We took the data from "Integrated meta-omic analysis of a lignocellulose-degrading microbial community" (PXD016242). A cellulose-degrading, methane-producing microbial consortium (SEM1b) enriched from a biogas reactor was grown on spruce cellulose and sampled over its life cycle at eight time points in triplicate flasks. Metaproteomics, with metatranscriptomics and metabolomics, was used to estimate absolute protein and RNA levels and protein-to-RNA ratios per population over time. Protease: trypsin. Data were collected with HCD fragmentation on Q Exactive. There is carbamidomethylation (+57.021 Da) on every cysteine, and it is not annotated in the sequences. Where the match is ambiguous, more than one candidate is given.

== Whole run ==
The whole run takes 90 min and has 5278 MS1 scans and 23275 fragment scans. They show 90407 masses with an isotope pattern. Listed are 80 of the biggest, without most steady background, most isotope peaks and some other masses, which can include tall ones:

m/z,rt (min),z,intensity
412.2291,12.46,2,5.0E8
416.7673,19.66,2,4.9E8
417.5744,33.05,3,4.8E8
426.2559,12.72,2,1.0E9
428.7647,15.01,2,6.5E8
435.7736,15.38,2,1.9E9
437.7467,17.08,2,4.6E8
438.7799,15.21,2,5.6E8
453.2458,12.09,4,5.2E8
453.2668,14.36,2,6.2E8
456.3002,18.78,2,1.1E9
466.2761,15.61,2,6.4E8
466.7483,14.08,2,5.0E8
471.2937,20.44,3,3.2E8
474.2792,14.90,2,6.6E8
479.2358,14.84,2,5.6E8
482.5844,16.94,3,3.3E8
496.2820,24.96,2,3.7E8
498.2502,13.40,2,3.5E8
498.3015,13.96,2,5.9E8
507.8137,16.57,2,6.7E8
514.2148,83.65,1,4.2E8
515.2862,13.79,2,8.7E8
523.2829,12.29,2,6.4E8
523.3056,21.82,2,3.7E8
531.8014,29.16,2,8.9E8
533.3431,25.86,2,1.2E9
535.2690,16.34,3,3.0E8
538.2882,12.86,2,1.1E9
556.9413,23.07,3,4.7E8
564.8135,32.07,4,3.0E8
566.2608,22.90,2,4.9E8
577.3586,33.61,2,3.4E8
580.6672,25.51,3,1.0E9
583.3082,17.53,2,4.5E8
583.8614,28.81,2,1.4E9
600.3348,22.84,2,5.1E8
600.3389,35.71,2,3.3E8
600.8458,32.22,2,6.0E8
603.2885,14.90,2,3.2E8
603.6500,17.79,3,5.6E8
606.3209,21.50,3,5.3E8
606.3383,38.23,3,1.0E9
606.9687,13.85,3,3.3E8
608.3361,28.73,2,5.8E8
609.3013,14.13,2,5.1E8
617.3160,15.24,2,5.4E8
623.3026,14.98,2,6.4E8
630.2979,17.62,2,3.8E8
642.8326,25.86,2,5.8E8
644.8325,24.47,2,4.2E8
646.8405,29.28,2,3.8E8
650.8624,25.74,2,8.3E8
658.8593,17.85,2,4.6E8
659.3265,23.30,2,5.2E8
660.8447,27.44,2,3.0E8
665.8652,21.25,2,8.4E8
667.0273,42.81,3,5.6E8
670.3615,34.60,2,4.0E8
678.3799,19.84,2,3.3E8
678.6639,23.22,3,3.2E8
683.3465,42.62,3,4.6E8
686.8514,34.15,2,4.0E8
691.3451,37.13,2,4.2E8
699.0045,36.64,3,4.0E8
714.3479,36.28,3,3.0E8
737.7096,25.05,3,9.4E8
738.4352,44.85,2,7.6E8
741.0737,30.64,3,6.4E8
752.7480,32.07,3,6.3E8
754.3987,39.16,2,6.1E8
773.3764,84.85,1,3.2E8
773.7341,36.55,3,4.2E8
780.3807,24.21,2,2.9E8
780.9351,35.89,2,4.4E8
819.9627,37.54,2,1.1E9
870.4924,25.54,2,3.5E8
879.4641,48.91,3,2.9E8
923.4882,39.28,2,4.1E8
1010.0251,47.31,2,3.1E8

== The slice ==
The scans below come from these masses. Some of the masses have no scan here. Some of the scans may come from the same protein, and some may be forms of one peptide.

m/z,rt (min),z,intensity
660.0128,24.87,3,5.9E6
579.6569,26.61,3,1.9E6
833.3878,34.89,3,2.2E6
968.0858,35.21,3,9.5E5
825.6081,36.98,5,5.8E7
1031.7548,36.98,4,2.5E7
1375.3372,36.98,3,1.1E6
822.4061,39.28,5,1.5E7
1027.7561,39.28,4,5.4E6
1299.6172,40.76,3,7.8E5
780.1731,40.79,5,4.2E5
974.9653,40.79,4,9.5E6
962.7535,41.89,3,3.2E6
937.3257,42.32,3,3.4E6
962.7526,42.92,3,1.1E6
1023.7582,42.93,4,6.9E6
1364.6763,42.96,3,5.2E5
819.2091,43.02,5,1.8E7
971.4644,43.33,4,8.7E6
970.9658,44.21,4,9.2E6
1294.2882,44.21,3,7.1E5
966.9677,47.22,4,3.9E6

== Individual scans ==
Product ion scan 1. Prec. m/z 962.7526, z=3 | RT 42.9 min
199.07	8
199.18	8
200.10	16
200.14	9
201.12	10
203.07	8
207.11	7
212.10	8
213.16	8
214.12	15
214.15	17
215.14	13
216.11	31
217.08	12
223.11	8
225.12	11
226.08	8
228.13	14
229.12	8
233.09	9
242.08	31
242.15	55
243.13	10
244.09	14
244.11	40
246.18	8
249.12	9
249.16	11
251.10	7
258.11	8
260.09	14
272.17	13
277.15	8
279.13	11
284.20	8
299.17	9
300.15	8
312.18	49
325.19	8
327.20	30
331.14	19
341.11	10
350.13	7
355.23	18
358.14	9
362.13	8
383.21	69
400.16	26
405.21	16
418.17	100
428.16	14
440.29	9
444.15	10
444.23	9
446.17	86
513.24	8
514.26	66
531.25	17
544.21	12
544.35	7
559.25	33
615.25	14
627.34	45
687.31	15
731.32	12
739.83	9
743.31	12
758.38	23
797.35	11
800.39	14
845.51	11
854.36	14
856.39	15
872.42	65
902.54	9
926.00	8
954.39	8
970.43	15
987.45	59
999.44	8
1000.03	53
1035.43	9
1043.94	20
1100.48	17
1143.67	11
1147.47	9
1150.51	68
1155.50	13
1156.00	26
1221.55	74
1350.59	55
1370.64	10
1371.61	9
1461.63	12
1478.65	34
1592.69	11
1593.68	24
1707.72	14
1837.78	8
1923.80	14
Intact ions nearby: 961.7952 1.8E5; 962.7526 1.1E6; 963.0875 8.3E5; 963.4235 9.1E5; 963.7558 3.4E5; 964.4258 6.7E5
Marked peaks: a4 = 418.17, b4 = 446.17, y10 = 1221.55, y3 = 383.21, y9 = 1150.51, y4 = 514.26, y7 = 872.42, y8 = 987.45, IQ internal = 242.15, y11 = 1350.59, y2 = 312.18, y5 = 627.34, GW internal = 244.11, y12 = 1478.65, b5 = 559.25, GW-28 internal = 216.11, b3-18 = 242.08, y19-17^2+ = 1156.00, y13 = 1593.68, y6 = 758.38, y17^2+ = 1043.94, SGW internal = 331.14, IQL internal = 355.23, a5 = 531.25, y18^2+ = 1100.48, IQ-28 internal = 214.15, QLY internal = 405.21, b6 = 687.31, y16 = 1923.80, y14 = 1707.72, EN internal = 244.09, y14^2+ = 854.36, b3 = 260.09, b4-18 = 428.16, b7 = 800.39, y19-18^2+ = 1155.50, SE internal = 217.08, y12-17 = 1461.63, y12-17^2+ = 731.32, LY-28 internal = 249.16, y13^2+ = 797.35, NN(deam)Q internal = 358.14, SGWI internal = 444.23, y12^2+ = 739.83, YS-18 internal = 233.09, b2 = 203.07, EN-18 internal = 226.08, QE internal = 258.11, SE-18 internal = 199.07, LY internal = 277.15, YS-28 internal = 223.11, AYD internal = 350.13, YS internal = 251.10
Top hit: DSGWIQLYSENN(deam)QEAYDNMLMAHR
Estimated probability: 90%
Also possible: DSGWIQLYSEN(deam)NQEAYDNMLMAHR - 5%
The peaks do not settle the modification site.

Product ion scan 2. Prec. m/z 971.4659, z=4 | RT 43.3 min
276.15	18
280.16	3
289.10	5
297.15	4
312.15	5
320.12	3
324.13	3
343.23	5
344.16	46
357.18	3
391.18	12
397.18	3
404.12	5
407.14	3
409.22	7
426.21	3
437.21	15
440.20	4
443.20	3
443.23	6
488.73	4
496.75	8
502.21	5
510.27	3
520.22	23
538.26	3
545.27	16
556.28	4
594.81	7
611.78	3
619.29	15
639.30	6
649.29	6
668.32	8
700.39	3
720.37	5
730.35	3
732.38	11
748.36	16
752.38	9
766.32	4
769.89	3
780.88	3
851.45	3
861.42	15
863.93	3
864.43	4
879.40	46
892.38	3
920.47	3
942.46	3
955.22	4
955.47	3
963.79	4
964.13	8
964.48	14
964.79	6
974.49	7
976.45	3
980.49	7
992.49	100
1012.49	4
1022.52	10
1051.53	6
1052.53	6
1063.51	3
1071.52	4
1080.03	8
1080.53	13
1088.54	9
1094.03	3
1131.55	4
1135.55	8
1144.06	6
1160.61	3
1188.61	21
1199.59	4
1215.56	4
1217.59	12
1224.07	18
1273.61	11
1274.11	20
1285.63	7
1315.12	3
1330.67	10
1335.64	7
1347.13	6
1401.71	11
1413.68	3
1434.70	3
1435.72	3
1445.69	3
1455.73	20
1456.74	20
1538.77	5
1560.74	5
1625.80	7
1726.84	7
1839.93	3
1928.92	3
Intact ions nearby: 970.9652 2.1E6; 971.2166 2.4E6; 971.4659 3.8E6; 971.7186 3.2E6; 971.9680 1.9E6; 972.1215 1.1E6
Marked peaks: b9 = 992.49, b8 = 879.40, PVM(ox) internal = 344.16, y4 = 520.22, b11 = 1188.61, y22^2+ iso1 = 1274.11, y2 = 276.15, y21^2+ = 1224.07, b7 = 748.36, b10^2+ = 545.27, b4 = 437.21, y7 = 861.42, y5 = 619.29, y19^2+ iso1 = 1080.53, y3 = 391.18, y10 = 1217.59, y6 = 732.38, y12 = 1401.71, y22^2+ = 1273.61, y18^2+ = 1022.52, y11 = 1330.67, y9 = 1088.54, y25^3+ iso1 = 964.13, y19^2+ = 1080.03, b12^2+ = 668.32, y20-17^2+ = 1135.55, b9^2+ = 496.75, a4 = 409.22, y15 = 1726.84, b12 = 1335.64, b11^2+ = 594.81, y14 = 1625.80, PVM(ox)V internal = 443.23, y20^2+ = 1144.06, y23^2+ = 1347.13, b6 = 649.29, y4-18 = 502.21, y13 = 1538.77, a7 = 720.37, CQD internal = 404.12, CQ internal = 289.10, PDV internal = 312.15, y21-17^2+ = 1215.56, b10-18 = 1071.52, y25^3+ = 963.79, y15^2+ iso1 = 864.43, PDVML internal = 556.28, b8^2+ = 440.20, y16^2+ = 920.47, y23-64^2+ = 1315.12, b7-18 = 730.35, IEN internal = 357.18, y13^2+ = 769.89, GEH internal = 324.13, b13 = 1434.70, y16 = 1839.93, PDVM internal = 443.20, DGF internal = 320.12, M(ox)VC internal = 407.14, TSHA internal = 397.18, a11 = 1160.61, y15^2+ = 863.93
Top hit: IGEHPDVMLPVM(ox)VCQDGFITSHAIENIELVEDEK isolated at M+2
Estimated probability: 99%

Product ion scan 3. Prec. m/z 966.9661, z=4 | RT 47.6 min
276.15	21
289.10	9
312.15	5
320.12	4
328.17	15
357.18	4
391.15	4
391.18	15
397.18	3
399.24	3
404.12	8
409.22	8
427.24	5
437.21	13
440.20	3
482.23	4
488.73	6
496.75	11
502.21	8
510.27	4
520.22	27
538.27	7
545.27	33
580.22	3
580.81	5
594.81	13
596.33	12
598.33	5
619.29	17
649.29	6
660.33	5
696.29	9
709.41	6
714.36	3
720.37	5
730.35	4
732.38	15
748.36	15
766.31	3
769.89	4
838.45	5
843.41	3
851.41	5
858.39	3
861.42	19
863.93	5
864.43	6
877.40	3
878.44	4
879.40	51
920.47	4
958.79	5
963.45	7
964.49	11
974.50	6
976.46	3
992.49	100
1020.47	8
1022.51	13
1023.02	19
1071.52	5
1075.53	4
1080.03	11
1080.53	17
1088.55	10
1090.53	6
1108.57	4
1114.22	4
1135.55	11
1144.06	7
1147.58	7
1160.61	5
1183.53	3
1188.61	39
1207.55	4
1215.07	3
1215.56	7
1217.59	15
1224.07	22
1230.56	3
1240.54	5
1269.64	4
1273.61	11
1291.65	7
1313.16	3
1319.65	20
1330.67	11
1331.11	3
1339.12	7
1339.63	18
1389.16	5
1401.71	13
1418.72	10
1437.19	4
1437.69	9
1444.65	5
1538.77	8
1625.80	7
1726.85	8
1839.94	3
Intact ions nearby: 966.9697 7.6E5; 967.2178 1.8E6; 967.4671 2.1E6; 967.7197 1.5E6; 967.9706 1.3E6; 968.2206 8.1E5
Marked peaks: b9 = 992.49, b8 = 879.40, b11 = 1188.61, b10^2+ = 545.27, y4 = 520.22, y21^2+ = 1224.07, y2 = 276.15, b12 = 1319.65, y7 = 861.42, y18^2+ iso1 = 1023.02, y23^2+ iso1 = 1339.63, y19^2+ iso1 = 1080.53, y5 = 619.29, b7 = 748.36, y10 = 1217.59, y6 = 732.38, y3 = 391.18, PVM internal = 328.17, y18^2+ = 1022.51, b11^2+ = 594.81, y12 = 1401.71, b4 = 437.21, y22^2+ = 1273.61, b9^2+ = 496.75, y20-17^2+ = 1135.55, a9 = 964.49, y11 = 1330.67, y19^2+ = 1080.03, y9 = 1088.55, b13 = 1418.72, CQ internal = 289.10, y25^2+ iso1 = 1437.69, y15 = 1726.85, CQD internal = 404.12, y4-18 = 502.21, y13 = 1538.77, a4 = 409.22, a12 = 1291.65, y14 = 1625.80, y21-17^2+ = 1215.56, y20^2+ = 1144.06, y23^2+ = 1339.12, y8 = 974.50, b6 = 649.29, y15^2+ iso1 = 864.43, PVMV internal = 427.24, b12^2+ = 660.33, a7 = 720.37, a8 = 851.41, a11 = 1160.61, b25^2+ = 1389.16, PDV internal = 312.15, b10-18 = 1071.52, y15^2+ = 863.93, y16^2+ = 920.47, y25^2+ = 1437.19, MVC internal = 391.15, DGF internal = 320.12, IEN internal = 357.18, b7-18 = 730.35, y13^2+ = 769.89, y21-18^2+ = 1215.07, y16 = 1839.94, y7-18 = 843.41, TSHA internal = 397.18, b8^2+ = 440.20
Top hit: IGEHPDVMLPVMVCQDGFITSHAIENIELVEDEK
Estimated probability: 99%

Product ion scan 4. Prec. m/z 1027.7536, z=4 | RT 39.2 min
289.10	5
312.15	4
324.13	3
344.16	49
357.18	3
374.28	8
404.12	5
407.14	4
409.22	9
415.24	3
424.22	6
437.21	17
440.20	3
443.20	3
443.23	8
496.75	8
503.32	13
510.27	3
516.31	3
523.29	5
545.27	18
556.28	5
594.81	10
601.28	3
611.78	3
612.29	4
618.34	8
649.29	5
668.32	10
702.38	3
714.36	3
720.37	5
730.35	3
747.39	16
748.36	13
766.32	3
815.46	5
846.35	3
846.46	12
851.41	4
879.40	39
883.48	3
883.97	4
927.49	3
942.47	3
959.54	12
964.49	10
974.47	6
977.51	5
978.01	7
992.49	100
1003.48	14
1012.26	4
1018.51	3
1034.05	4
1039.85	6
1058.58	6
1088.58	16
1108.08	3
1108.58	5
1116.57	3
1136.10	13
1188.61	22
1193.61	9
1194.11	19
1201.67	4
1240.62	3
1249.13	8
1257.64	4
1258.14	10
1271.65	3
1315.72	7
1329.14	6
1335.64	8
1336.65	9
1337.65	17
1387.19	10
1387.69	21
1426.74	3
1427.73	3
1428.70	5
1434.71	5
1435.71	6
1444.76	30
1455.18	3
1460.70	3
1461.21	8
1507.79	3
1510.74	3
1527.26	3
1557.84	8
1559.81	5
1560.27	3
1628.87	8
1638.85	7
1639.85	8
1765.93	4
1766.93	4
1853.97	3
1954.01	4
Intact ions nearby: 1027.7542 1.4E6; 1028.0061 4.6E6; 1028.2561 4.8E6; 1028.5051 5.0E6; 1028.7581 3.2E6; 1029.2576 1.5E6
Compared with scan 3, this peptide measures about 243.15 Da heavier. Shared peaks include that scan's b7, b8, b8^2+, b9, b9^2+, b10^2+, b11 and b11^2+. Shifted by that mass, divided by the ion's charge: scan 3's y23^2+ to 1460.70 (y25^2+ here).
Marked peaks: b9 = 992.49, PVM(ox) internal = 344.16, b8 = 879.40, y12 = 1444.76, b11 = 1188.61, y24^2+ iso1 = 1387.69, y21^2+ iso1 = 1194.11, b10^2+ = 545.27, b4 = 437.21, y23^2+ = 1337.65, y6 = 747.39, y9 = 1088.58, y4 = 503.32, b7 = 748.36, y20^2+ = 1136.10, y7 = 846.46, y8 = 959.54, b12^2+ = 668.32, b11^2+ = 594.81, y22^2+ iso1 = 1258.14, a9 = 964.49, y24^2+ = 1387.19, a4 = 409.22, y21^2+ = 1193.61, b12 iso1 = 1336.65, b12 = 1335.64, y25^2+ iso1 = 1461.21, y3 = 374.28, y22-17^2+ = 1249.13, PVM(ox)V internal = 443.23, y14 = 1628.87, b9^2+ = 496.75, y5 = 618.34, y13 = 1557.84, y11 = 1315.72, y17^2+ iso1 = 978.01, b13 iso1 = 1435.71, b9-18 = 974.47, y23-17^2+ = 1329.14, b13 = 1434.71, a7 = 720.37, CQD internal = 404.12, b6 = 649.29, y25-64^2+ = 1428.70, CQ internal = 289.10, y17^2+ = 977.51, PDVML internal = 556.28, PDV internal = 312.15, y15 iso1 = 1766.93, y17 = 1954.01, a8 = 851.41, y10 = 1201.67, y22^2+ = 1257.64, y15 = 1765.93, M(ox)VC internal = 407.14, y18^2+ = 1034.05, y25^2+ = 1460.70, y12-18 = 1426.74, y12-17^2+ = 714.36, PDVM internal = 443.20, y12-17 = 1427.73, b8^2+ = 440.20, b12-64 = 1271.65, GEH internal = 324.13, b7-18 = 730.35, IEN internal = 357.18
Top hit: IGEHPDVMLPVM(ox)VCQDGFITSHAIENIELVEDEKVK
Estimated probability: 99%

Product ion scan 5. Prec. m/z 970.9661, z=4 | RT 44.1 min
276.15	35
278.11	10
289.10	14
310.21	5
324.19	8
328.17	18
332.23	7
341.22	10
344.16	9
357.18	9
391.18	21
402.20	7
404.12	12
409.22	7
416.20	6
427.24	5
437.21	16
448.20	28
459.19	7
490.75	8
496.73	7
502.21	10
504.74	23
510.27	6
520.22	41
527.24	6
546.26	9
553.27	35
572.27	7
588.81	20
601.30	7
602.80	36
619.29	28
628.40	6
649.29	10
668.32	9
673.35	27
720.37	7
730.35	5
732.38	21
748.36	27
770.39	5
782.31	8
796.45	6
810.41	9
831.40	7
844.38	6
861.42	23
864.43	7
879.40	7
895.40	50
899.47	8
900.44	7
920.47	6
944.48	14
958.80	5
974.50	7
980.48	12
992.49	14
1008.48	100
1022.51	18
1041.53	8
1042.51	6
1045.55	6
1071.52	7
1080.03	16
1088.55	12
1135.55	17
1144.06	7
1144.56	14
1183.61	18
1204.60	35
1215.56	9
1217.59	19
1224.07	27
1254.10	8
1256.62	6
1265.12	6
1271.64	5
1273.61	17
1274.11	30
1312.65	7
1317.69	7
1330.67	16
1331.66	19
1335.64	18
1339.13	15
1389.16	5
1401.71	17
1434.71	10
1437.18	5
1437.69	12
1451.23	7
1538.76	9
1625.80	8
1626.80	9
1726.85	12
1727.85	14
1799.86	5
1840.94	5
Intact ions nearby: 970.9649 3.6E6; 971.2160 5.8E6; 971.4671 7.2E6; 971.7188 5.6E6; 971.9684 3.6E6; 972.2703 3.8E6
Against scan 3, the neutral mass is about 16.00 Da heavier. Recurring here: that scan's y16^2+, y18^2+, y19^2+, y20^2+, y21^2+, y22^2+, y23^2+ and y25^2+. Shifted by that mass, divided by the ion's charge: that scan's b8 to 895.40, b8^2+ to 448.20, b9 to 1008.48, b9^2+ to 504.74, b10^2+ to 553.27.
Marked peaks: b9 = 1008.48, b8 = 895.40, y4 = 520.22, b11^2+ = 602.80, b11 = 1204.60, b10^2+ = 553.27, y2 = 276.15, y22^2+ iso1 = 1274.11, y5 = 619.29, b8^2+ = 448.20, b7 = 748.36, y21^2+ = 1224.07, b9^2+ = 504.74, y7 = 861.42, y3 = 391.18, y6 = 732.38, y10 = 1217.59, b12 = 1335.64, y18^2+ = 1022.51, PVM internal = 328.17, y20-17^2+ = 1135.55, y22^2+ = 1273.61, y12 = 1401.71, b4 = 437.21, y19^2+ = 1080.03, y11 = 1330.67, y23^2+ = 1339.13, y15 iso1 = 1727.85, y20^2+ iso1 = 1144.56, CQ internal = 289.10, b9-64 = 944.48, y25^2+ iso1 = 1437.69, y15 = 1726.85, y9 = 1088.55, CQD internal = 404.12, a9 = 980.48, b13 = 1434.71, y4-18 = 502.21, b6 = 649.29, IEN internal = 357.18, y14 iso1 = 1626.80, y21-17^2+ = 1215.56, y13 = 1538.76, b12^2+ = 668.32, y14 = 1625.80, b8-64 = 831.40, y9-17 = 1071.52, PDVM(ox) internal = 459.19, y20^2+ = 1144.06, PDVM(ox)L internal = 572.27, a7 = 720.37, y11-18 = 1312.65, a4 = 409.22, y8 = 974.50, y16^2+ = 920.47, y7-17 = 844.38, PVMV internal = 427.24, y25^2+ = 1437.18, b12-64 = 1271.64, b7-18 = 730.35, LPV internal = 310.21
Top hit: IGEHPDVM(ox)LPVMVCQDGFITSHAIENIELVEDEK
Estimated probability: 99%

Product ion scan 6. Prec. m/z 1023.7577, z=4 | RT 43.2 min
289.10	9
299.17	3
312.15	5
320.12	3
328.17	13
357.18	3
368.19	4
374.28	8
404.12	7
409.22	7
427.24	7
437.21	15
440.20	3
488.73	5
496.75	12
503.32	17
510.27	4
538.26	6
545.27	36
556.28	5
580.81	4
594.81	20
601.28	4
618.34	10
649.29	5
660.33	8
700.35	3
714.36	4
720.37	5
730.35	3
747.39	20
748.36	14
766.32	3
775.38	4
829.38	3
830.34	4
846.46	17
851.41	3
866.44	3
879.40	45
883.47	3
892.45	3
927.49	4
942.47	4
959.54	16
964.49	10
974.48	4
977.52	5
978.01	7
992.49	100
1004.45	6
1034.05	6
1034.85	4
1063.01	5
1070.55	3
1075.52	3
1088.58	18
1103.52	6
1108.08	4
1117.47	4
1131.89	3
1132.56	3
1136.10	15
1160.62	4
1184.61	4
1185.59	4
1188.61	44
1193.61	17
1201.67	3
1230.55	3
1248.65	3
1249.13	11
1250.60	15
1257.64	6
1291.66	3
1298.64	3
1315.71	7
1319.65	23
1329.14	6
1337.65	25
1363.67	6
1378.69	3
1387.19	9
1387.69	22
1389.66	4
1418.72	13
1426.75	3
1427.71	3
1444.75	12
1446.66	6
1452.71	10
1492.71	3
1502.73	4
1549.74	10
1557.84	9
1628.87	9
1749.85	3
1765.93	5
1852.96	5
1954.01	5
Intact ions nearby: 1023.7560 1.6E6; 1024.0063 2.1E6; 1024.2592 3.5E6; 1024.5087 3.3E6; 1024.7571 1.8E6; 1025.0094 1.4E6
Compared with scan 4, this peptide measures about 15.98 Da lighter. Shared peaks include that scan's y15, y17, y18^2+, y20^2+, y21^2+, y22^2+, y23^2+ and y24^2+. Moved by the same mass, divided by the ion's charge: that scan's b12 to 1319.65, b12^2+ to 660.33, b13 to 1418.72, y25^2+ to 1452.71.
Marked peaks: b9 = 992.49, b8 = 879.40, b11 = 1188.61, b10^2+ = 545.27, y23^2+ = 1337.65, b12 = 1319.65, y24^2+ iso1 = 1387.69, b11^2+ = 594.81, y6 = 747.39, y9 = 1088.58, y4 = 503.32, y21^2+ = 1193.61, y7 = 846.46, y8 = 959.54, b4 = 437.21, y20^2+ = 1136.10, b7 = 748.36, b13 = 1418.72, PVM internal = 328.17, y12 = 1444.75, b9^2+ = 496.75, y22-17^2+ = 1249.13, y25^2+ = 1452.71, y5 = 618.34, a9 = 964.49, y24^2+ = 1387.19, y14 = 1628.87, CQ internal = 289.10, y13 = 1557.84, y3 = 374.28, b12^2+ = 660.33, y11 = 1315.71, CQD internal = 404.12, a4 = 409.22, PVMV internal = 427.24, y22^2+ = 1257.64, b18-18^2+ = 1004.45, y18^2+ = 1034.05, y23-17^2+ = 1329.14, b6 = 649.29, a7 = 720.37, y17 = 1954.01, y15 = 1765.93, y16 = 1852.96, PDVML internal = 556.28, PDV internal = 312.15, y21-18^2+ = 1184.61, a11 = 1160.62, b9-18 = 974.48, y12-17^2+ = 714.36, b27^2+ = 1502.73, DGF internal = 320.12, a8 = 851.41, a12 = 1291.66, y15^2+ = 883.47, IEN internal = 357.18, y10 = 1201.67, b7-18 = 730.35, b8^2+ = 440.20, y12-17 = 1427.71, y12-18 = 1426.75
Top hit: IGEHPDVMLPVMVCQDGFITSHAIENIELVEDEKVK
Estimated probability: 99%

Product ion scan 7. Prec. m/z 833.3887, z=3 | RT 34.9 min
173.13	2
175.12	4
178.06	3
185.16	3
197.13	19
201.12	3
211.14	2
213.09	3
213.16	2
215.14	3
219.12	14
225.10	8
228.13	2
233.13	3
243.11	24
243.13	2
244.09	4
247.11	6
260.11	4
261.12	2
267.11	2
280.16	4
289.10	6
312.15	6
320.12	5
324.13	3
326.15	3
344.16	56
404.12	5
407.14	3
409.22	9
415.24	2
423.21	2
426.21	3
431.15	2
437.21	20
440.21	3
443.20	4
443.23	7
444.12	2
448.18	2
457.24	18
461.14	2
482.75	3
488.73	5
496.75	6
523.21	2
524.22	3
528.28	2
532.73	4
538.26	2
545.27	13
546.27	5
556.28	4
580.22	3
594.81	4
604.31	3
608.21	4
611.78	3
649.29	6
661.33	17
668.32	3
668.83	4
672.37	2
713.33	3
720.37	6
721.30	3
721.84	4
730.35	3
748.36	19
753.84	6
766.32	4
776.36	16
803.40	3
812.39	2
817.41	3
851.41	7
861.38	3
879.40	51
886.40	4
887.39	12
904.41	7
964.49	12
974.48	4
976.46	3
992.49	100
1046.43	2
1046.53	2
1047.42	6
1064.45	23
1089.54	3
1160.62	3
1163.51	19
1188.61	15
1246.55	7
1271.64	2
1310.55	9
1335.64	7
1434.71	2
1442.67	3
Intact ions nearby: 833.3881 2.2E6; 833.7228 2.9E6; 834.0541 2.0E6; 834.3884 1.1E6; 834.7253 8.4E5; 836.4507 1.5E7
Against scan 5, this peptide measures about 1382.69 Da lighter. The peaks in common include that scan's b4, b6, b7, b12, b12^2+ and b13. Moved by the same mass, divided by the ion's charge: scan 5's y14 to 243.11 (y2 here), y21^2+ to 532.73 (y9^2+ here).
Marked peaks: b9 = 992.49, PVM(ox) internal = 344.16, b8 = 879.40, y2 = 243.11, y9 = 1064.45, b4 = 437.21, y10 = 1163.51, PV internal = 197.13, b7 = 748.36, y4 = 457.24, y6 = 661.33, y7 = 776.36, b11 = 1188.61, VM(ox)-28 internal = 219.12, b10^2+ = 545.27, a9 = 964.49, y8-17 = 887.39, a4 = 409.22, y11 = 1310.55, y2-18 = 225.10, y8 = 904.41, y11-64 = 1246.55, PVM(ox)V internal = 443.23, a8 = 851.41, b12 = 1335.64, b9^2+ = 496.75, VM(ox) internal = 247.11, CQ internal = 289.10, b6 = 649.29, y13^2+ = 753.84, a7 = 720.37, PDV internal = 312.15, y9-17 = 1047.42, CQD internal = 404.12, DGF internal = 320.12, b9-18 = 974.48, b11^2+ = 594.81, PDVML internal = 556.28, y8-18 = 886.40, QD internal = 244.09, b12^2+ iso1 = 668.83, VC internal = 260.11, PDVM internal = 443.20, y13-64^2+ = 721.84, y9^2+ = 532.73, y9-17^2+ = 524.22, M(ox)VC internal = 407.14, PD internal = 213.09, y5 = 604.31, y3-18 = 326.15, b12^2+ = 668.32, GEH internal = 324.13, b8-18 = 861.38, b8^2+ = 440.21, b10 = 1089.54, IT internal = 215.14, y13-64 = 1442.67, b7-18 = 730.35, b12-64 = 1271.64, b13 = 1434.71, y9-18 = 1046.43, CQDG internal = 461.14, QDGF internal = 448.18, EH internal = 267.11, LP internal = 211.14
Top hit: IGEHPDVMLPVM(ox)VCQDGFITSH
Estimated probability: 99%

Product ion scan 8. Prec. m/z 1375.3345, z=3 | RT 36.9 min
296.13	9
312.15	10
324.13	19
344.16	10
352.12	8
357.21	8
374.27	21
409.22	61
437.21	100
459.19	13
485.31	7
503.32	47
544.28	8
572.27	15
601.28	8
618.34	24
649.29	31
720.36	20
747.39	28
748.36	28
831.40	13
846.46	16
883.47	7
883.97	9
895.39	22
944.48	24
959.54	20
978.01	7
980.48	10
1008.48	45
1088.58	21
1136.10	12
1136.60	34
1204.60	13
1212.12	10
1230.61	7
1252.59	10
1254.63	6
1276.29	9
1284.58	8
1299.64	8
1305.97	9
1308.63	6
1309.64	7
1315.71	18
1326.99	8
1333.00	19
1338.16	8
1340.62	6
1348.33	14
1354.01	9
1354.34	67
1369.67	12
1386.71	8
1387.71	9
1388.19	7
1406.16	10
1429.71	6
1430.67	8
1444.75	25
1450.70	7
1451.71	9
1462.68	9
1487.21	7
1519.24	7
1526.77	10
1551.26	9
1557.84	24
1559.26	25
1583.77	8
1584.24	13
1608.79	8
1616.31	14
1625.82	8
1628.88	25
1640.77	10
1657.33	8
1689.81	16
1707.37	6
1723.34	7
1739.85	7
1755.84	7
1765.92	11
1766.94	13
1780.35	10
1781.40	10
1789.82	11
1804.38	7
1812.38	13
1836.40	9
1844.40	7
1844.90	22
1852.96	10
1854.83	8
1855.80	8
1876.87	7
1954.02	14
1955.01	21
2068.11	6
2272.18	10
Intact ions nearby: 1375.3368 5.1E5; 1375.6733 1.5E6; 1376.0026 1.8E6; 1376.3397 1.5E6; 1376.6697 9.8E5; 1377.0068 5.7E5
Relative to scan 4, this peptide measures about 16.00 Da heavier. The peaks in common include scan 4's y9, y11, y12, y13, y14, y15, y17 and y20^2+. Shifted by that mass: that scan's b8 to 895.39, b9 to 1008.48, b11 to 1204.60, b13 to 1450.70.
Marked peaks: b4 = 437.21, a4 = 409.22, y4 = 503.32, b9 = 1008.48, b6 = 649.29, y6 = 747.39, b7 = 748.36, y12 = 1444.75, y14 = 1628.88, y5 = 618.34, b9-64 = 944.48, y13 = 1557.84, b8 = 895.39, y32^2+ iso1 = 1844.90, y17 iso1 = 1955.01, y9 = 1088.58, y3 = 374.27, a7 = 720.36, y8 = 959.54, GEH internal = 324.13, y11 = 1315.71, y7 = 846.46, PDVM(ox)L internal = 572.27, y17 = 1954.02, PDVM(ox) internal = 459.19, b11 = 1204.60, b8-64 = 831.40, y20^2+ = 1136.10, p-17^3+ = 1369.67, y15 = 1765.92, b16-64 = 1789.82, y16 = 1852.96, PDV internal = 312.15, PVM(ox) internal = 344.16, a9 = 980.48, p-64^3+ = 1354.01, b13-64 iso1 = 1387.71, y25-18^2+ = 1451.71, y15^2+ iso1 = 883.97, SHA internal = 296.13, b13-64 = 1386.71, EKV internal = 357.21, y4-18 = 485.31, y15^2+ = 883.47, y32^2+ = 1844.40, b13 = 1450.70, b24^2+ = 1340.62
Top hit: IGEHPDVM(ox)LPVM(ox)VCQDGFITSHAIENIELVEDEKVK
Estimated probability: 99%

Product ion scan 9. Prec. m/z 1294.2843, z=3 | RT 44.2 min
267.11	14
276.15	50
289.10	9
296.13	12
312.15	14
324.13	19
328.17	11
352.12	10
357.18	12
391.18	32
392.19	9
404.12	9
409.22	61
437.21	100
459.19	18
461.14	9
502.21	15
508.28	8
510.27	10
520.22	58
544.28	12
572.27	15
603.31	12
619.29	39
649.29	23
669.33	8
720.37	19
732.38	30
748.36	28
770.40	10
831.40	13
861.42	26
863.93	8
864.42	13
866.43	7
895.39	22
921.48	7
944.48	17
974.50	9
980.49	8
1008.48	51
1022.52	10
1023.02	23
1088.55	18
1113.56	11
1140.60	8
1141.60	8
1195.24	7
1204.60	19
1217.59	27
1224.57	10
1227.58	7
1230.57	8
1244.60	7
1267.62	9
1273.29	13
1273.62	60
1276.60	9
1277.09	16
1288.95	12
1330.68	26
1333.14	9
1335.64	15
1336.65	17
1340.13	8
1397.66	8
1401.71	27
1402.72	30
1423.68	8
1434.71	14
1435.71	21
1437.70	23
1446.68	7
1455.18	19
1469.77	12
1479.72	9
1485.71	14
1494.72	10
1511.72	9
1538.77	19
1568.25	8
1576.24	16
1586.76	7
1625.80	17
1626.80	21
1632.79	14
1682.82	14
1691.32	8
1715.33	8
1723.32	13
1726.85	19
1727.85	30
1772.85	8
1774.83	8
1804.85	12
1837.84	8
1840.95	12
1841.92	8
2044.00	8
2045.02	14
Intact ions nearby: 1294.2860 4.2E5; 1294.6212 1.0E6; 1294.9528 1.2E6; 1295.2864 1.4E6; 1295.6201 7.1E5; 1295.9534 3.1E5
Same neutral mass as scan 5, at another charge and at about the same time. The peaks in common include scan 5's y9, y10, y11, y12, y13, y14, y15 and y18^2+.
Marked peaks: b4 = 437.21, a4 = 409.22, y4 = 520.22, b9 = 1008.48, y2 = 276.15, y5 = 619.29, y3 = 391.18, y12 iso1 = 1402.72, y15 iso1 = 1727.85, y6 = 732.38, b7 = 748.36, y12 = 1401.71, y10 = 1217.59, y7 = 861.42, y11 = 1330.68, b6 = 649.29, b8 = 895.39, y14 iso1 = 1626.80, b13 iso1 = 1435.71, b11 = 1204.60, a7 = 720.37, y13 = 1538.77, GEH internal = 324.13, y15 = 1726.85, y9 = 1088.55, PDVM(ox) internal = 459.19, y14 = 1625.80, b12 iso1 = 1336.65, b9-64 = 944.48, PDVM(ox)L internal = 572.27, b12 = 1335.64, y4-18 = 502.21, b13 = 1434.71, EH internal = 267.11, PDV internal = 312.15, b8-64 = 831.40, y15^2+ iso1 = 864.42, SHA internal = 296.13, IEN internal = 357.18, PVM internal = 328.17, y18^2+ = 1022.52, CQD internal = 404.12, CQ internal = 289.10, CQDG internal = 461.14, y8 = 974.50, b11-64 iso1 = 1141.60, b11-64 = 1140.60, b16 = 1837.84, y15^2+ = 863.93, PDVM(ox)LP internal = 669.33, a9 = 980.49
Top hit: IGEHPDVM(ox)LPVMVCQDGFITSHAIENIELVEDEK
Estimated probability: 99%

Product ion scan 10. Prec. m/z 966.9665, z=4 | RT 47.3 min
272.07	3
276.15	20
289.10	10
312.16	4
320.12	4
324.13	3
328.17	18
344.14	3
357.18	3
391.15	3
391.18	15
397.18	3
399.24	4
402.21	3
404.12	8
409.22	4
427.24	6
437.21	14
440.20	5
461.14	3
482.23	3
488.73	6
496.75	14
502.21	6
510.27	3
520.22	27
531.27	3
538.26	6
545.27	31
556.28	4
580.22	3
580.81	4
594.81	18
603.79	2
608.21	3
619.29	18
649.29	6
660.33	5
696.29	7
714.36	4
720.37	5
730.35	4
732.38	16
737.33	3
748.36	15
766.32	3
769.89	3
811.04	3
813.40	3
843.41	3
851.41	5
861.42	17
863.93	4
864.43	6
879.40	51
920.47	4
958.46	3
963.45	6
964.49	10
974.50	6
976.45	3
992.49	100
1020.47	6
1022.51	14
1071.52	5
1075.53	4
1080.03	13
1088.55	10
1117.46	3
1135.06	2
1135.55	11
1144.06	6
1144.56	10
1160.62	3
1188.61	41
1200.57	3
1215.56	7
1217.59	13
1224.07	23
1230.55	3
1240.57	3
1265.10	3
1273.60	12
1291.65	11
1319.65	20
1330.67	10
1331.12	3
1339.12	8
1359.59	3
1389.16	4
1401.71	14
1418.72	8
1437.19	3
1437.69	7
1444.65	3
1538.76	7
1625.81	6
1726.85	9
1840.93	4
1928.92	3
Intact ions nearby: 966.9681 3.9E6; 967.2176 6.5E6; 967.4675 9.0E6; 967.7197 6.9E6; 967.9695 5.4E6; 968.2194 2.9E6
Same precursor as scan 3 and at about the same time. Shared peaks include scan 3's y16^2+, y18^2+, y19^2+, y20^2+, y21^2+, y22^2+, y23^2+ and y25^2+.
Marked peaks: b9 = 992.49, b8 = 879.40, b11 = 1188.61, b10^2+ = 545.27, y4 = 520.22, y21^2+ = 1224.07, y2 = 276.15, b12 = 1319.65, y5 = 619.29, b11^2+ = 594.81, PVM internal = 328.17, y7 = 861.42, y6 = 732.38, b7 = 748.36, y3 = 391.18, b4 = 437.21, y12 = 1401.71, b9^2+ = 496.75, y18^2+ = 1022.51, y10 = 1217.59, y19^2+ = 1080.03, y22^2+ = 1273.60, y20-17^2+ = 1135.55, a12 = 1291.65, y11 = 1330.67, a9 = 964.49, y20^2+ iso1 = 1144.56, CQ internal = 289.10, y9 = 1088.55, y15 = 1726.85, CQD internal = 404.12, y23^2+ = 1339.12, b13 = 1418.72, y21-17^2+ = 1215.56, y13 = 1538.76, y25^2+ iso1 = 1437.69, y8 = 974.50, y15^2+ iso1 = 864.43, y20^2+ = 1144.06, PVMV internal = 427.24, y4-18 = 502.21, y14 = 1625.81, b6 = 649.29, b12^2+ = 660.33, a8 = 851.41, a7 = 720.37, b8^2+ = 440.20, PDV internal = 312.16, y16^2+ = 920.47, b25^2+ = 1389.16, a4 = 409.22, DGF internal = 320.12, b7-18 = 730.35, y15^2+ = 863.93, PDVML internal = 556.28, a11 = 1160.62, MVC internal = 391.15, y13^2+ = 769.89, y7-18 = 843.41, y25^3+ = 958.46, y25^2+ = 1437.19, CQDG internal = 461.14, y22-17^2+ = 1265.10, y14^2+ = 813.40, TSHA internal = 397.18, VED internal = 344.14, GEH internal = 324.13, IEN internal = 357.18, y20-18^2+ = 1135.06
Top hit: IGEHPDVMLPVMVCQDGFITSHAIENIELVEDEK
Estimated probability: 99%
Further peaks fit a co-eluting peptide: ILSAFTTGGDYESIGFGYGPGIGEGYDR [z=3] - y6 = 696.29, y9 = 963.45, y10 = 1020.47, y12 = 1240.57, y14 = 1444.65

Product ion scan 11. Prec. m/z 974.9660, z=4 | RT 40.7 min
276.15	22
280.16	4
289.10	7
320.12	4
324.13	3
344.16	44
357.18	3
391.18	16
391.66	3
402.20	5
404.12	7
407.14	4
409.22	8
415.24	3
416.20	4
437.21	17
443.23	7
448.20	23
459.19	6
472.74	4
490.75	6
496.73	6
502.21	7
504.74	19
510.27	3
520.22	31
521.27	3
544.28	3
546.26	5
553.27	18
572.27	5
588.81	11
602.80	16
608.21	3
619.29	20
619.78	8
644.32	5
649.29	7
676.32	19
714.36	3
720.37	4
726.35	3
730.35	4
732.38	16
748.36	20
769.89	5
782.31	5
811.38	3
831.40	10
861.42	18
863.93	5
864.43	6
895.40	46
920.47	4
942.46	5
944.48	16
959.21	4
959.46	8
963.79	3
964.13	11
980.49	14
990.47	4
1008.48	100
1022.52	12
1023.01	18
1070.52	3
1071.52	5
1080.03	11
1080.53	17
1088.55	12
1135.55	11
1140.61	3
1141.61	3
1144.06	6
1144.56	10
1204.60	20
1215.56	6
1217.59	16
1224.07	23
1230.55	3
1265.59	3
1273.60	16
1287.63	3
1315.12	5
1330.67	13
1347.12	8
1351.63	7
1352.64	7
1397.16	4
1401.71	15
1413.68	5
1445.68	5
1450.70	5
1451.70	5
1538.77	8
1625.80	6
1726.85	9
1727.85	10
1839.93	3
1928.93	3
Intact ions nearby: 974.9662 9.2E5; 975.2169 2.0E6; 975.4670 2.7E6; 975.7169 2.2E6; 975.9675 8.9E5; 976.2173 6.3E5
Against scan 5, the neutral mass is about 16.00 Da heavier. Shared peaks include that scan's y14, y15, y16^2+, y18^2+, y19^2+, y20^2+, y21^2+ and y22^2+. Shifted by that mass, divided by the ion's charge: that scan's b12 to 1351.63, b12^2+ to 676.32, b13 to 1450.70, y23^2+ to 1347.12.
Marked peaks: b9 = 1008.48, b8 = 895.40, PVM(ox) internal = 344.16, y4 = 520.22, y21^2+ = 1224.07, b8^2+ = 448.20, y2 = 276.15, y5 = 619.29, b7 = 748.36, b11 = 1204.60, b9^2+ = 504.74, b12^2+ = 676.32, b10^2+ = 553.27, y18^2+ iso1 = 1023.01, y7 = 861.42, y19^2+ iso1 = 1080.53, b4 = 437.21, y3 = 391.18, b11^2+ = 602.80, y6 = 732.38, y22^2+ = 1273.60, b9-64 = 944.48, y10 = 1217.59, y12 = 1401.71, a9 = 980.49, y11 = 1330.67, y18^2+ = 1022.52, y9 = 1088.55, y20-17^2+ = 1135.55, y19^2+ = 1080.03, y25^3+ iso1 = 964.13, b8-64 = 831.40, y15 iso1 = 1727.85, y20^2+ iso1 = 1144.56, y15 = 1726.85, y23^2+ = 1347.12, a4 = 409.22, y13 = 1538.77, y4-18 = 502.21, b12 iso1 = 1352.64, b6 = 649.29, CQD internal = 404.12, b12 = 1351.63, PVM(ox)V internal = 443.23, CQ internal = 289.10, y14 = 1625.80, y15^2+ iso1 = 864.43, PDVM(ox) internal = 459.19, y21-17^2+ = 1215.56, y20^2+ = 1144.06, PDVM(ox)L internal = 572.27, b13 iso1 = 1451.70, y23-64^2+ = 1315.12, y13^2+ = 769.89, y9-17 = 1071.52, y15^2+ = 863.93, b13 = 1450.70, a7 = 720.37, M(ox)VC internal = 407.14, b7-18 = 730.35, b9-18 = 990.47, y16^2+ = 920.47, DGF internal = 320.12, IEN internal = 357.18, b12-64 = 1287.63, y25^3+ = 963.79, y16 = 1839.93, b11-64 iso1 = 1141.61, GEH internal = 324.13, b11-64 = 1140.61, y6-18 = 714.36
Top hit: IGEHPDVM(ox)LPVM(ox)VCQDGFITSHAIENIELVEDEK
Estimated probability: 99%

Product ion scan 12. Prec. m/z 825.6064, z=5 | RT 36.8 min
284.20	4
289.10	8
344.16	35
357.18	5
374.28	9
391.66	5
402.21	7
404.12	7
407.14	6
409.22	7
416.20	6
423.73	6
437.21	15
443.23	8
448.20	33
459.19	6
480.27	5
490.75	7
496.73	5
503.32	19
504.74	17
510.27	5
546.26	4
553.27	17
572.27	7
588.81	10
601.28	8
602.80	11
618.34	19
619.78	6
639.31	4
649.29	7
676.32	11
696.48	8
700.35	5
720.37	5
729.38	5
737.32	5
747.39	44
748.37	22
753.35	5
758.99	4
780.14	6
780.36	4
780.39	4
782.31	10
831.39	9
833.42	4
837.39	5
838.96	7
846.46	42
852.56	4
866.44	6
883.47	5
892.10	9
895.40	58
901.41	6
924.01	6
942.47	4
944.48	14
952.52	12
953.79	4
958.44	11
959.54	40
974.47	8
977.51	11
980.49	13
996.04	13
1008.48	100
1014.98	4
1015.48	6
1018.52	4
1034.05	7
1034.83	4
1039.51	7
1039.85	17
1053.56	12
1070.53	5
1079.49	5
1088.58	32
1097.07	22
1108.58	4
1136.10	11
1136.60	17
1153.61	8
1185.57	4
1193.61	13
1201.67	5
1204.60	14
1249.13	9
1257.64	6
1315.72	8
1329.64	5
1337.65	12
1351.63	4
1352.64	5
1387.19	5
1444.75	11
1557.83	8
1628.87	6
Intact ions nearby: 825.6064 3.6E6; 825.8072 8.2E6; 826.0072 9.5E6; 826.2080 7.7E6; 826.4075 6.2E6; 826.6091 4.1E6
Same neutral mass as scan 8, in a different charge state and at about the same time. The peaks in common include that scan's y8, y9, y11, y12, y13, y14, y15^2+ and y20^2+.
Marked peaks: b9 = 1008.48, b8 = 895.40, y6 = 747.39, y7 = 846.46, y8 = 959.54, PVM(ox) internal = 344.16, b8^2+ = 448.20, y9 = 1088.58, b7 = 748.37, y5 = 618.34, y4 = 503.32, b10^2+ = 553.27, y27^3+ iso1 = 1039.85, b9^2+ = 504.74, y20^2+ iso1 = 1136.60, b4 = 437.21, b9-64 = 944.48, b11 = 1204.60, a9 = 980.49, y21^2+ = 1193.61, y23^2+ = 1337.65, b11^2+ = 602.80, b12^2+ = 676.32, y17^2+ = 977.51, y12 = 1444.75, y20^2+ = 1136.10, y3 = 374.28, b8-64 = 831.39, y22-17^2+ = 1249.13, y23^3+ = 892.10, CQ internal = 289.10, PVM(ox)V internal = 443.23, y13 = 1557.83, y11 = 1315.72, a4 = 409.22, b6 = 649.29, y18^2+ = 1034.05, y27^3+ = 1039.51, CQD internal = 404.12, PDVM(ox)L internal = 572.27, PDVM(ox) internal = 459.19, y14 = 1628.87, y22^2+ = 1257.64, M(ox)VC internal = 407.14, y7^2+ = 423.73, y8^2+ = 480.27, y6-18 = 729.38, a7 = 720.37, y15^2+ = 883.47, IEN internal = 357.18, y10 = 1201.67, b12 iso1 = 1352.64, y24^2+ = 1387.19, b12 = 1351.63
Top hit: IGEHPDVM(ox)LPVM(ox)VCQDGFITSHAIENIELVEDEKVK
Estimated probability: 99%

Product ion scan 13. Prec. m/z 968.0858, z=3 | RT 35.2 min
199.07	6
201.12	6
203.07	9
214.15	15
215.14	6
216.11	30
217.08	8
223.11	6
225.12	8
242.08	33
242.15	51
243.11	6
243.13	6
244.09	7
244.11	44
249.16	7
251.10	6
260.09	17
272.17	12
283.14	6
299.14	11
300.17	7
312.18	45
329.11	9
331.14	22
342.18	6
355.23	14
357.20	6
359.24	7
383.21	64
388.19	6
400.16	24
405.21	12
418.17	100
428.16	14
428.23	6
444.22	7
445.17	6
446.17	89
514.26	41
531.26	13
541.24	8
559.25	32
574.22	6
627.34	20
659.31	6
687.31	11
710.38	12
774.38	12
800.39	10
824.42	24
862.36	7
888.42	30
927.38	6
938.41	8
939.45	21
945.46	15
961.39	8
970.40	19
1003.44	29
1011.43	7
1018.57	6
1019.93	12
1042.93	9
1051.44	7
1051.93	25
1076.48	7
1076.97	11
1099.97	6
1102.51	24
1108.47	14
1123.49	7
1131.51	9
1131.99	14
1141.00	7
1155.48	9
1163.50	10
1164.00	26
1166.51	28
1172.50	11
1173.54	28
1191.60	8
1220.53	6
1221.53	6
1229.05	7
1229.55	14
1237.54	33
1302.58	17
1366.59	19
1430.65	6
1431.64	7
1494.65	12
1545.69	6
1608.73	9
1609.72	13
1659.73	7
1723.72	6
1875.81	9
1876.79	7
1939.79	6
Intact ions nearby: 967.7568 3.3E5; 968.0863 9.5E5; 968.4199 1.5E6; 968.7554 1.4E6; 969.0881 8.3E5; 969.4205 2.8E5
Relative to scan 1, the neutral mass is about 16.00 Da heavier. The peaks in common include that scan's b4, b5, b6, b7, y2, y3, y4 and y5. Shifted by that mass: scan 1's y6 to 774.38, y7 to 888.42, y8 to 1003.44, y9 to 1166.51, y10 to 1237.54.
Marked peaks: a4 = 418.17, b4 = 446.17, y3 = 383.21, IQ internal = 242.15, y2 = 312.18, GW internal = 244.11, y4 = 514.26, b3-18 = 242.08, y10 = 1237.54, b5 = 559.25, y7 = 888.42, GW-28 internal = 216.11, y8 = 1003.44, y10-64 = 1173.54, y9 = 1166.51, y19-17^2+ = 1164.00, y17^2+ = 1051.93, y7-64 = 824.42, y9-64 = 1102.51, SGW internal = 331.14, y8-64 = 939.45, y5 = 627.34, y11 = 1366.59, y16^2+ = 970.40, y11-64 = 1302.58, b3 = 260.09, IQ-28 internal = 214.15, y20^2+ iso1 = 1229.55, b4-18 = 428.16, y18^2+ = 1108.47, IQL internal = 355.23, a5 = 531.26, y6-64 = 710.38, WI-28 internal = 272.17, y17-64^2+ = 1019.93, y6 = 774.38, y12 = 1494.65, QLY internal = 405.21, y18-64^2+ iso1 = 1076.97, b6 = 687.31, y19^2+ = 1172.50, y19-18^2+ = 1163.50, b7 = 800.39, y17-18^2+ = 1042.93, b2 = 203.07, y16-18^2+ = 961.39, SE internal = 217.08, b5-18 = 541.24, y20^2+ = 1229.05, y18-64^2+ = 1076.48, SGWI internal = 444.22, EN internal = 244.09, WI internal = 300.17, y14^2+ = 862.36, y16 = 1939.79, SE-18 internal = 199.07, YS-28 internal = 223.11, YS internal = 251.10, WIQ internal = 428.23, y14 = 1723.72, y12-64 = 1430.65, y18-17^2+ = 1099.97, a6 = 659.31
Top hit: DSGWIQLYSENN(deam)QEAYDNM(ox)LMAHR
Estimated probability: 55%
Also possible: DSGWIQLYSEN(deam)NQEAYDNM(ox)LMAHR - 35%; DSGWIQLYSENNQ(deam)EAYDNM(ox)LMAHR - 5%
The peaks do not settle the modification site.

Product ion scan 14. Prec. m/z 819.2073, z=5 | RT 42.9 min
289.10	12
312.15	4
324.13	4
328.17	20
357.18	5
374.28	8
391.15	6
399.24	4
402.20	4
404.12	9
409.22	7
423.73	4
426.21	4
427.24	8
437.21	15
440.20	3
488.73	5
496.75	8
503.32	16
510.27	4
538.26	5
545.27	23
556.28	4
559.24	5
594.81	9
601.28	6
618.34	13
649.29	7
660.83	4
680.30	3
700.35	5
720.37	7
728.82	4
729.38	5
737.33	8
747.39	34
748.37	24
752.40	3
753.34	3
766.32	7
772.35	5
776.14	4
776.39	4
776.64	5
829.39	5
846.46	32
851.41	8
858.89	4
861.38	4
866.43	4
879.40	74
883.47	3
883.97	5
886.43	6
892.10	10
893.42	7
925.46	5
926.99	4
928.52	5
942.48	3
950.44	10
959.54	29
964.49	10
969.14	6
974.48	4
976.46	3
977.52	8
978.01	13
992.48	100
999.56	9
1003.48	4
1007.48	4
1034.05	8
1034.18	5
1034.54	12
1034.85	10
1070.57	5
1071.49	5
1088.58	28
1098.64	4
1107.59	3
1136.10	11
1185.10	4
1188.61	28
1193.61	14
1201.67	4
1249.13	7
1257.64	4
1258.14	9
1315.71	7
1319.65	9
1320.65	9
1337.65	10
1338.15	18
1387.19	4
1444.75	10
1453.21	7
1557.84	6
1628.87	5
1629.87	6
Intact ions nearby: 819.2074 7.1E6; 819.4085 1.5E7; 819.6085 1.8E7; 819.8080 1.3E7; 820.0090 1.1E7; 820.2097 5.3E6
The same neutral mass as scan 6, in a different charge state and at about the same time. The peaks in common include scan 6's y14, y15^2+, y18^2+, y20^2+, y21^2+, y22^2+, y23^2+ and y24^2+.
Marked peaks: b9 = 992.48, b8 = 879.40, y6 = 747.39, y7 = 846.46, y8 = 959.54, y9 = 1088.58, b11 = 1188.61, b7 = 748.37, b10^2+ = 545.27, PVM internal = 328.17, y23^2+ iso1 = 1338.15, y4 = 503.32, b4 = 437.21, y21^2+ = 1193.61, y5 = 618.34, CQ internal = 289.10, y20^2+ = 1136.10, y12 = 1444.75, a9 = 964.49, y23^2+ = 1337.65, y23^3+ = 892.10, b12 iso1 = 1320.65, b12 = 1319.65, CQD internal = 404.12, y22^2+ iso1 = 1258.14, b11^2+ = 594.81, a8 = 851.41, b9^2+ = 496.75, y17^2+ = 977.52, y18^2+ = 1034.05, y3 = 374.28, PVMV internal = 427.24, a4 = 409.22, b6 = 649.29, y22-17^2+ = 1249.13, y11 = 1315.71, a7 = 720.37, MVC internal = 391.15, y14 iso1 = 1629.87, y13 = 1557.84, IEN internal = 357.18, y14 = 1628.87, y6-18 = 729.38, y15^2+ iso1 = 883.97, y9-18 = 1070.57, y27^3+ = 1034.18, y22^2+ = 1257.64, PDVML internal = 556.28, y16^2+ = 926.99, PDV internal = 312.15, y24^2+ = 1387.19, GEH internal = 324.13, b9-18 = 974.48, y21-17^2+ = 1185.10, y10 = 1201.67, y7^2+ = 423.73, b8^2+ = 440.20, y19^2+ = 1107.59, y15^2+ = 883.47
Top hit: IGEHPDVMLPVMVCQDGFITSHAIENIELVEDEKVK
Estimated probability: 99%

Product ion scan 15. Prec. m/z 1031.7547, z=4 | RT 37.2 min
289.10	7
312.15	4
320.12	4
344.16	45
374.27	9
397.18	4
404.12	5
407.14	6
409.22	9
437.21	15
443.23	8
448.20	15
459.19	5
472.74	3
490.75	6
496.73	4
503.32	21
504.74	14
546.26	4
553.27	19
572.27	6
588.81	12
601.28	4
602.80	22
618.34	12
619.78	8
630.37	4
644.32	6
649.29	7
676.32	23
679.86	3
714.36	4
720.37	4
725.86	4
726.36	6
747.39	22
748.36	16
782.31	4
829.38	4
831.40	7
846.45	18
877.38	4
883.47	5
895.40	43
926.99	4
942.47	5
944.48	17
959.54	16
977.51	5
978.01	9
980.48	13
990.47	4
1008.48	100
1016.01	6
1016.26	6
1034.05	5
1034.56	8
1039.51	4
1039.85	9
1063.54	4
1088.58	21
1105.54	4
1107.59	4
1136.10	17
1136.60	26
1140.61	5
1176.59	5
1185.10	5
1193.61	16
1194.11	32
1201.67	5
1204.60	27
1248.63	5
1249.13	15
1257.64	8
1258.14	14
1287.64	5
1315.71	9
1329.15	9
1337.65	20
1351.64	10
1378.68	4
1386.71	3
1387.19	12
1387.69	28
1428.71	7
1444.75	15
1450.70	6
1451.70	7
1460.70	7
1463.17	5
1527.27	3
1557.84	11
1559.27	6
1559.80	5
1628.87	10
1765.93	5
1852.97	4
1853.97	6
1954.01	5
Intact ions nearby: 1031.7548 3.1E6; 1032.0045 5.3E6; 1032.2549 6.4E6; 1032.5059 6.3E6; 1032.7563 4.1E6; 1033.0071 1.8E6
The same neutral mass as scan 12, in a different charge state and at about the same time. Recurring here: that scan's y17^2+, y18^2+, y20^2+, y21^2+, y22^2+, y23^2+, y24^2+ and y27^3+.
Marked peaks: b9 = 1008.48, PVM(ox) internal = 344.16, b8 = 895.40, y21^2+ iso1 = 1194.11, y24^2+ iso1 = 1387.69, b11 = 1204.60, y20^2+ iso1 = 1136.60, b12^2+ = 676.32, y6 = 747.39, b11^2+ = 602.80, y4 = 503.32, y9 = 1088.58, y23^2+ = 1337.65, b10^2+ = 553.27, y7 = 846.45, b9-64 = 944.48, y20^2+ = 1136.10, y8 = 959.54, y21^2+ = 1193.61, b7 = 748.36, y22-17^2+ = 1249.13, b4 = 437.21, b8^2+ = 448.20, y12 = 1444.75, b9^2+ = 504.74, y22^2+ iso1 = 1258.14, a9 = 980.48, y24^2+ = 1387.19, y5 = 618.34, y13 = 1557.84, b12 = 1351.64, y14 = 1628.87, a4 = 409.22, y3 = 374.27, y11 = 1315.71, y23-17^2+ = 1329.15, y17^2+ iso1 = 978.01, y27^3+ iso1 = 1039.85, PVM(ox)V internal = 443.23, y22^2+ = 1257.64, y18^2+ iso1 = 1034.56, b8-64 = 831.40, CQ internal = 289.10, y25-64^2+ = 1428.71, y25-18^2+ = 1451.70, y25^2+ = 1460.70, b6 = 649.29, PDVM(ox)L internal = 572.27, b13 = 1450.70, M(ox)VC internal = 407.14, y16 iso1 = 1853.97, b13^2+ iso1 = 726.36, b12-64 = 1287.64, y18^2+ = 1034.05, PDVM(ox) internal = 459.19, y15 = 1765.93, b11-64 = 1140.61, y22-18^2+ = 1248.63, y17^2+ = 977.51, y15^2+ = 883.47, y17 = 1954.01, CQD internal = 404.12, y10 = 1201.67, y21-17^2+ = 1185.10, b13^2+ = 725.86, y16 = 1852.97, TSHA internal = 397.18, DGF internal = 320.12, a7 = 720.37, b9-18 = 990.47, y19^2+ = 1107.59, b10 = 1105.54, y24-17^2+ = 1378.68, y27^3+ = 1039.51, y12-17^2+ = 714.36, y16^2+ = 926.99, PDV internal = 312.15, b8-18 = 877.38, b13-64 = 1386.71
Top hit: IGEHPDVM(ox)LPVM(ox)VCQDGFITSHAIENIELVEDEKVK
Estimated probability: 99%

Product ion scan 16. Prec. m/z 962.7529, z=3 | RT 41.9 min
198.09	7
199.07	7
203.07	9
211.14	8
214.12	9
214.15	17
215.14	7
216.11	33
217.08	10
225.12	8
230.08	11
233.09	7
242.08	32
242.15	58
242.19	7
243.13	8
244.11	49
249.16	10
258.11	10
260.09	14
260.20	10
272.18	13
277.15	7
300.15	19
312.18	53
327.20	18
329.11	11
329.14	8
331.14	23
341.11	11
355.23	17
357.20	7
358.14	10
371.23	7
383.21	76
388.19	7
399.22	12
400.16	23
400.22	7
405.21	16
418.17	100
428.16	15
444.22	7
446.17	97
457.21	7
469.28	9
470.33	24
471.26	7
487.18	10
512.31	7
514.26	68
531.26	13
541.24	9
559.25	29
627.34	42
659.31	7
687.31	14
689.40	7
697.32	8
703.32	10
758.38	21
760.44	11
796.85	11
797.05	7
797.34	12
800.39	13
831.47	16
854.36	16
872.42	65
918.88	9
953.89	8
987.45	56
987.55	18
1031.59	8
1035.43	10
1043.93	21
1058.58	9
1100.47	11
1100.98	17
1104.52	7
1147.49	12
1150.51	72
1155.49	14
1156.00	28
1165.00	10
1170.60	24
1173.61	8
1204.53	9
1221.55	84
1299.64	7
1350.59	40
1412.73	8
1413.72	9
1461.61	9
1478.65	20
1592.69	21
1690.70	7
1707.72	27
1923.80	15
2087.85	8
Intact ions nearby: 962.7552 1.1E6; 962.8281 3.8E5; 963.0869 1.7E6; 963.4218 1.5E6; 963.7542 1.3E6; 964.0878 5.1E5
The same precursor as scan 1. A modification may sit on another residue here, which would move the fragments between the two sites. Recurring here: that scan's y10, y11, y12, y14, y14^2+, y16, y17^2+ and y18^2+.
Marked peaks: a4 = 418.17, b4 = 446.17, y10 = 1221.55, y3 = 383.21, y9 = 1150.51, y4 = 514.26, y7 = 872.42, IQ internal = 242.15, y8 = 987.45, y2 = 312.18, GW internal = 244.11, y5 = 627.34, y11 = 1350.59, GW-28 internal = 216.11, b3-18 = 242.08, b5 = 559.25, y19-17^2+ = 1156.00, y14 = 1707.72, SGW internal = 331.14, y6 = 758.38, y13 = 1592.69, y17^2+ = 1043.93, y12 = 1478.65, IQ-28 internal = 214.15, IQL internal = 355.23, y18^2+ iso1 = 1100.98, QLY internal = 405.21, y14^2+ = 854.36, y16 = 1923.80, b4-18 = 428.16, b6 = 687.31, y19-18^2+ = 1155.49, b3 = 260.09, a5 = 531.26, b7 = 800.39, y13^2+ iso1 = 797.34, y13^2+ = 796.85, N(deam)N internal = 230.08, y18^2+ = 1100.47, QE internal = 258.11, SE internal = 217.08, N(deam)NQ internal = 358.14, EN(deam)NQ internal = 487.18, y17-17^2+ = 1035.43, LY-28 internal = 249.16, b5-18 = 541.24, b2 = 203.07, y12-17 = 1461.61, y15^2+ = 918.88, y10-17 = 1204.53, y16-17^2+ = 953.89, QEA internal = 329.14, y14-17 = 1690.70, SE-18 internal = 199.07, SGWI internal = 444.22, LY internal = 277.15, a6 = 659.31
Top hit: DSGWIQLYSEN(deam)NQEAYDNMLMAHR
Estimated probability: 85%
Also possible: DSGWIQLYSENN(deam)QEAYDNMLMAHR - 10%
The peaks do not settle the modification site.

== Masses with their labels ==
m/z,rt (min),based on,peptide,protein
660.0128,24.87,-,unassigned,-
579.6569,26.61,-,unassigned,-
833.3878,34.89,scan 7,IGEHPDVMLPVM(ox)VCQDGFITSH,Pyruvate flavodoxin/ferredoxin oxidoreductase domain protein (A3DI15)
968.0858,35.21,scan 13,DSGWIQLYSENN(deam)QEAYDNM(ox)LMAHR (site uncertain),Pyruvate flavodoxin/ferredoxin oxidoreductase domain protein (A3DI15)
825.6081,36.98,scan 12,IGEHPDVM(ox)LPVM(ox)VCQDGFITSHAIENIELVEDEKVK,Pyruvate flavodoxin/ferredoxin oxidoreductase domain protein (A3DI15)
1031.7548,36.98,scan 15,IGEHPDVM(ox)LPVM(ox)VCQDGFITSHAIENIELVEDEKVK,Pyruvate flavodoxin/ferredoxin oxidoreductase domain protein (A3DI15)
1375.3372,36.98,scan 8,IGEHPDVM(ox)LPVM(ox)VCQDGFITSHAIENIELVEDEKVK,Pyruvate flavodoxin/ferredoxin oxidoreductase domain protein (A3DI15)
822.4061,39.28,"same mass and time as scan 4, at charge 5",IGEHPDVMLPVM(ox)VCQDGFITSHAIENIELVEDEKVK,Pyruvate flavodoxin/ferredoxin oxidoreductase domain protein (A3DI15)
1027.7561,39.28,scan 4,IGEHPDVMLPVM(ox)VCQDGFITSHAIENIELVEDEKVK,Pyruvate flavodoxin/ferredoxin oxidoreductase domain protein (A3DI15)
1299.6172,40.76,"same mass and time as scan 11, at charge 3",IGEHPDVM(ox)LPVM(ox)VCQDGFITSHAIENIELVEDEK,Pyruvate flavodoxin/ferredoxin oxidoreductase domain protein (A3DI15)
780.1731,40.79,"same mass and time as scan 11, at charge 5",IGEHPDVM(ox)LPVM(ox)VCQDGFITSHAIENIELVEDEK,Pyruvate flavodoxin/ferredoxin oxidoreductase domain protein (A3DI15)
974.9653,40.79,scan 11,IGEHPDVM(ox)LPVM(ox)VCQDGFITSHAIENIELVEDEK,Pyruvate flavodoxin/ferredoxin oxidoreductase domain protein (A3DI15)
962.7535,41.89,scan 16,DSGWIQLYSEN(deam)NQEAYDNMLMAHR (site uncertain),Pyruvate flavodoxin/ferredoxin oxidoreductase domain protein (A3DI15)
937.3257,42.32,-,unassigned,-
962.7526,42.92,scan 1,DSGWIQLYSENN(deam)QEAYDNMLMAHR (site uncertain),Pyruvate flavodoxin/ferredoxin oxidoreductase domain protein (A3DI15)
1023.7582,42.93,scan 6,IGEHPDVMLPVMVCQDGFITSHAIENIELVEDEKVK,Pyruvate flavodoxin/ferredoxin oxidoreductase domain protein (A3DI15)
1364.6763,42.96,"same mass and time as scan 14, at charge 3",IGEHPDVMLPVMVCQDGFITSHAIENIELVEDEKVK,Pyruvate flavodoxin/ferredoxin oxidoreductase domain protein (A3DI15)
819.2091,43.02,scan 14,IGEHPDVMLPVMVCQDGFITSHAIENIELVEDEKVK,Pyruvate flavodoxin/ferredoxin oxidoreductase domain protein (A3DI15)
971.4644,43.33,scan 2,IGEHPDVMLPVM(ox)VCQDGFITSHAIENIELVEDEK isolated at M+2,Pyruvate flavodoxin/ferredoxin oxidoreductase domain protein (A3DI15)
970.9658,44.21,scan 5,IGEHPDVM(ox)LPVMVCQDGFITSHAIENIELVEDEK,Pyruvate flavodoxin/ferredoxin oxidoreductase domain protein (A3DI15)
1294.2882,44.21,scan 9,IGEHPDVM(ox)LPVMVCQDGFITSHAIENIELVEDEK,Pyruvate flavodoxin/ferredoxin oxidoreductase domain protein (A3DI15)
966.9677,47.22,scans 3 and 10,IGEHPDVMLPVMVCQDGFITSHAIENIELVEDEK,Pyruvate flavodoxin/ferredoxin oxidoreductase domain protein (A3DI15)

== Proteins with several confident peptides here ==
- Scans 1, 2, 3, 4, 5, 6, 7, 8, 9, 10, 11, 12, 13, 14, 15 and 16: 4 peptides of Pyruvate flavodoxin/ferredoxin oxidoreductase domain protein (Cthe_2392, A3DI15, Acetivibrio thermocellus). These scans cover residues 129-188 of its 394 residues.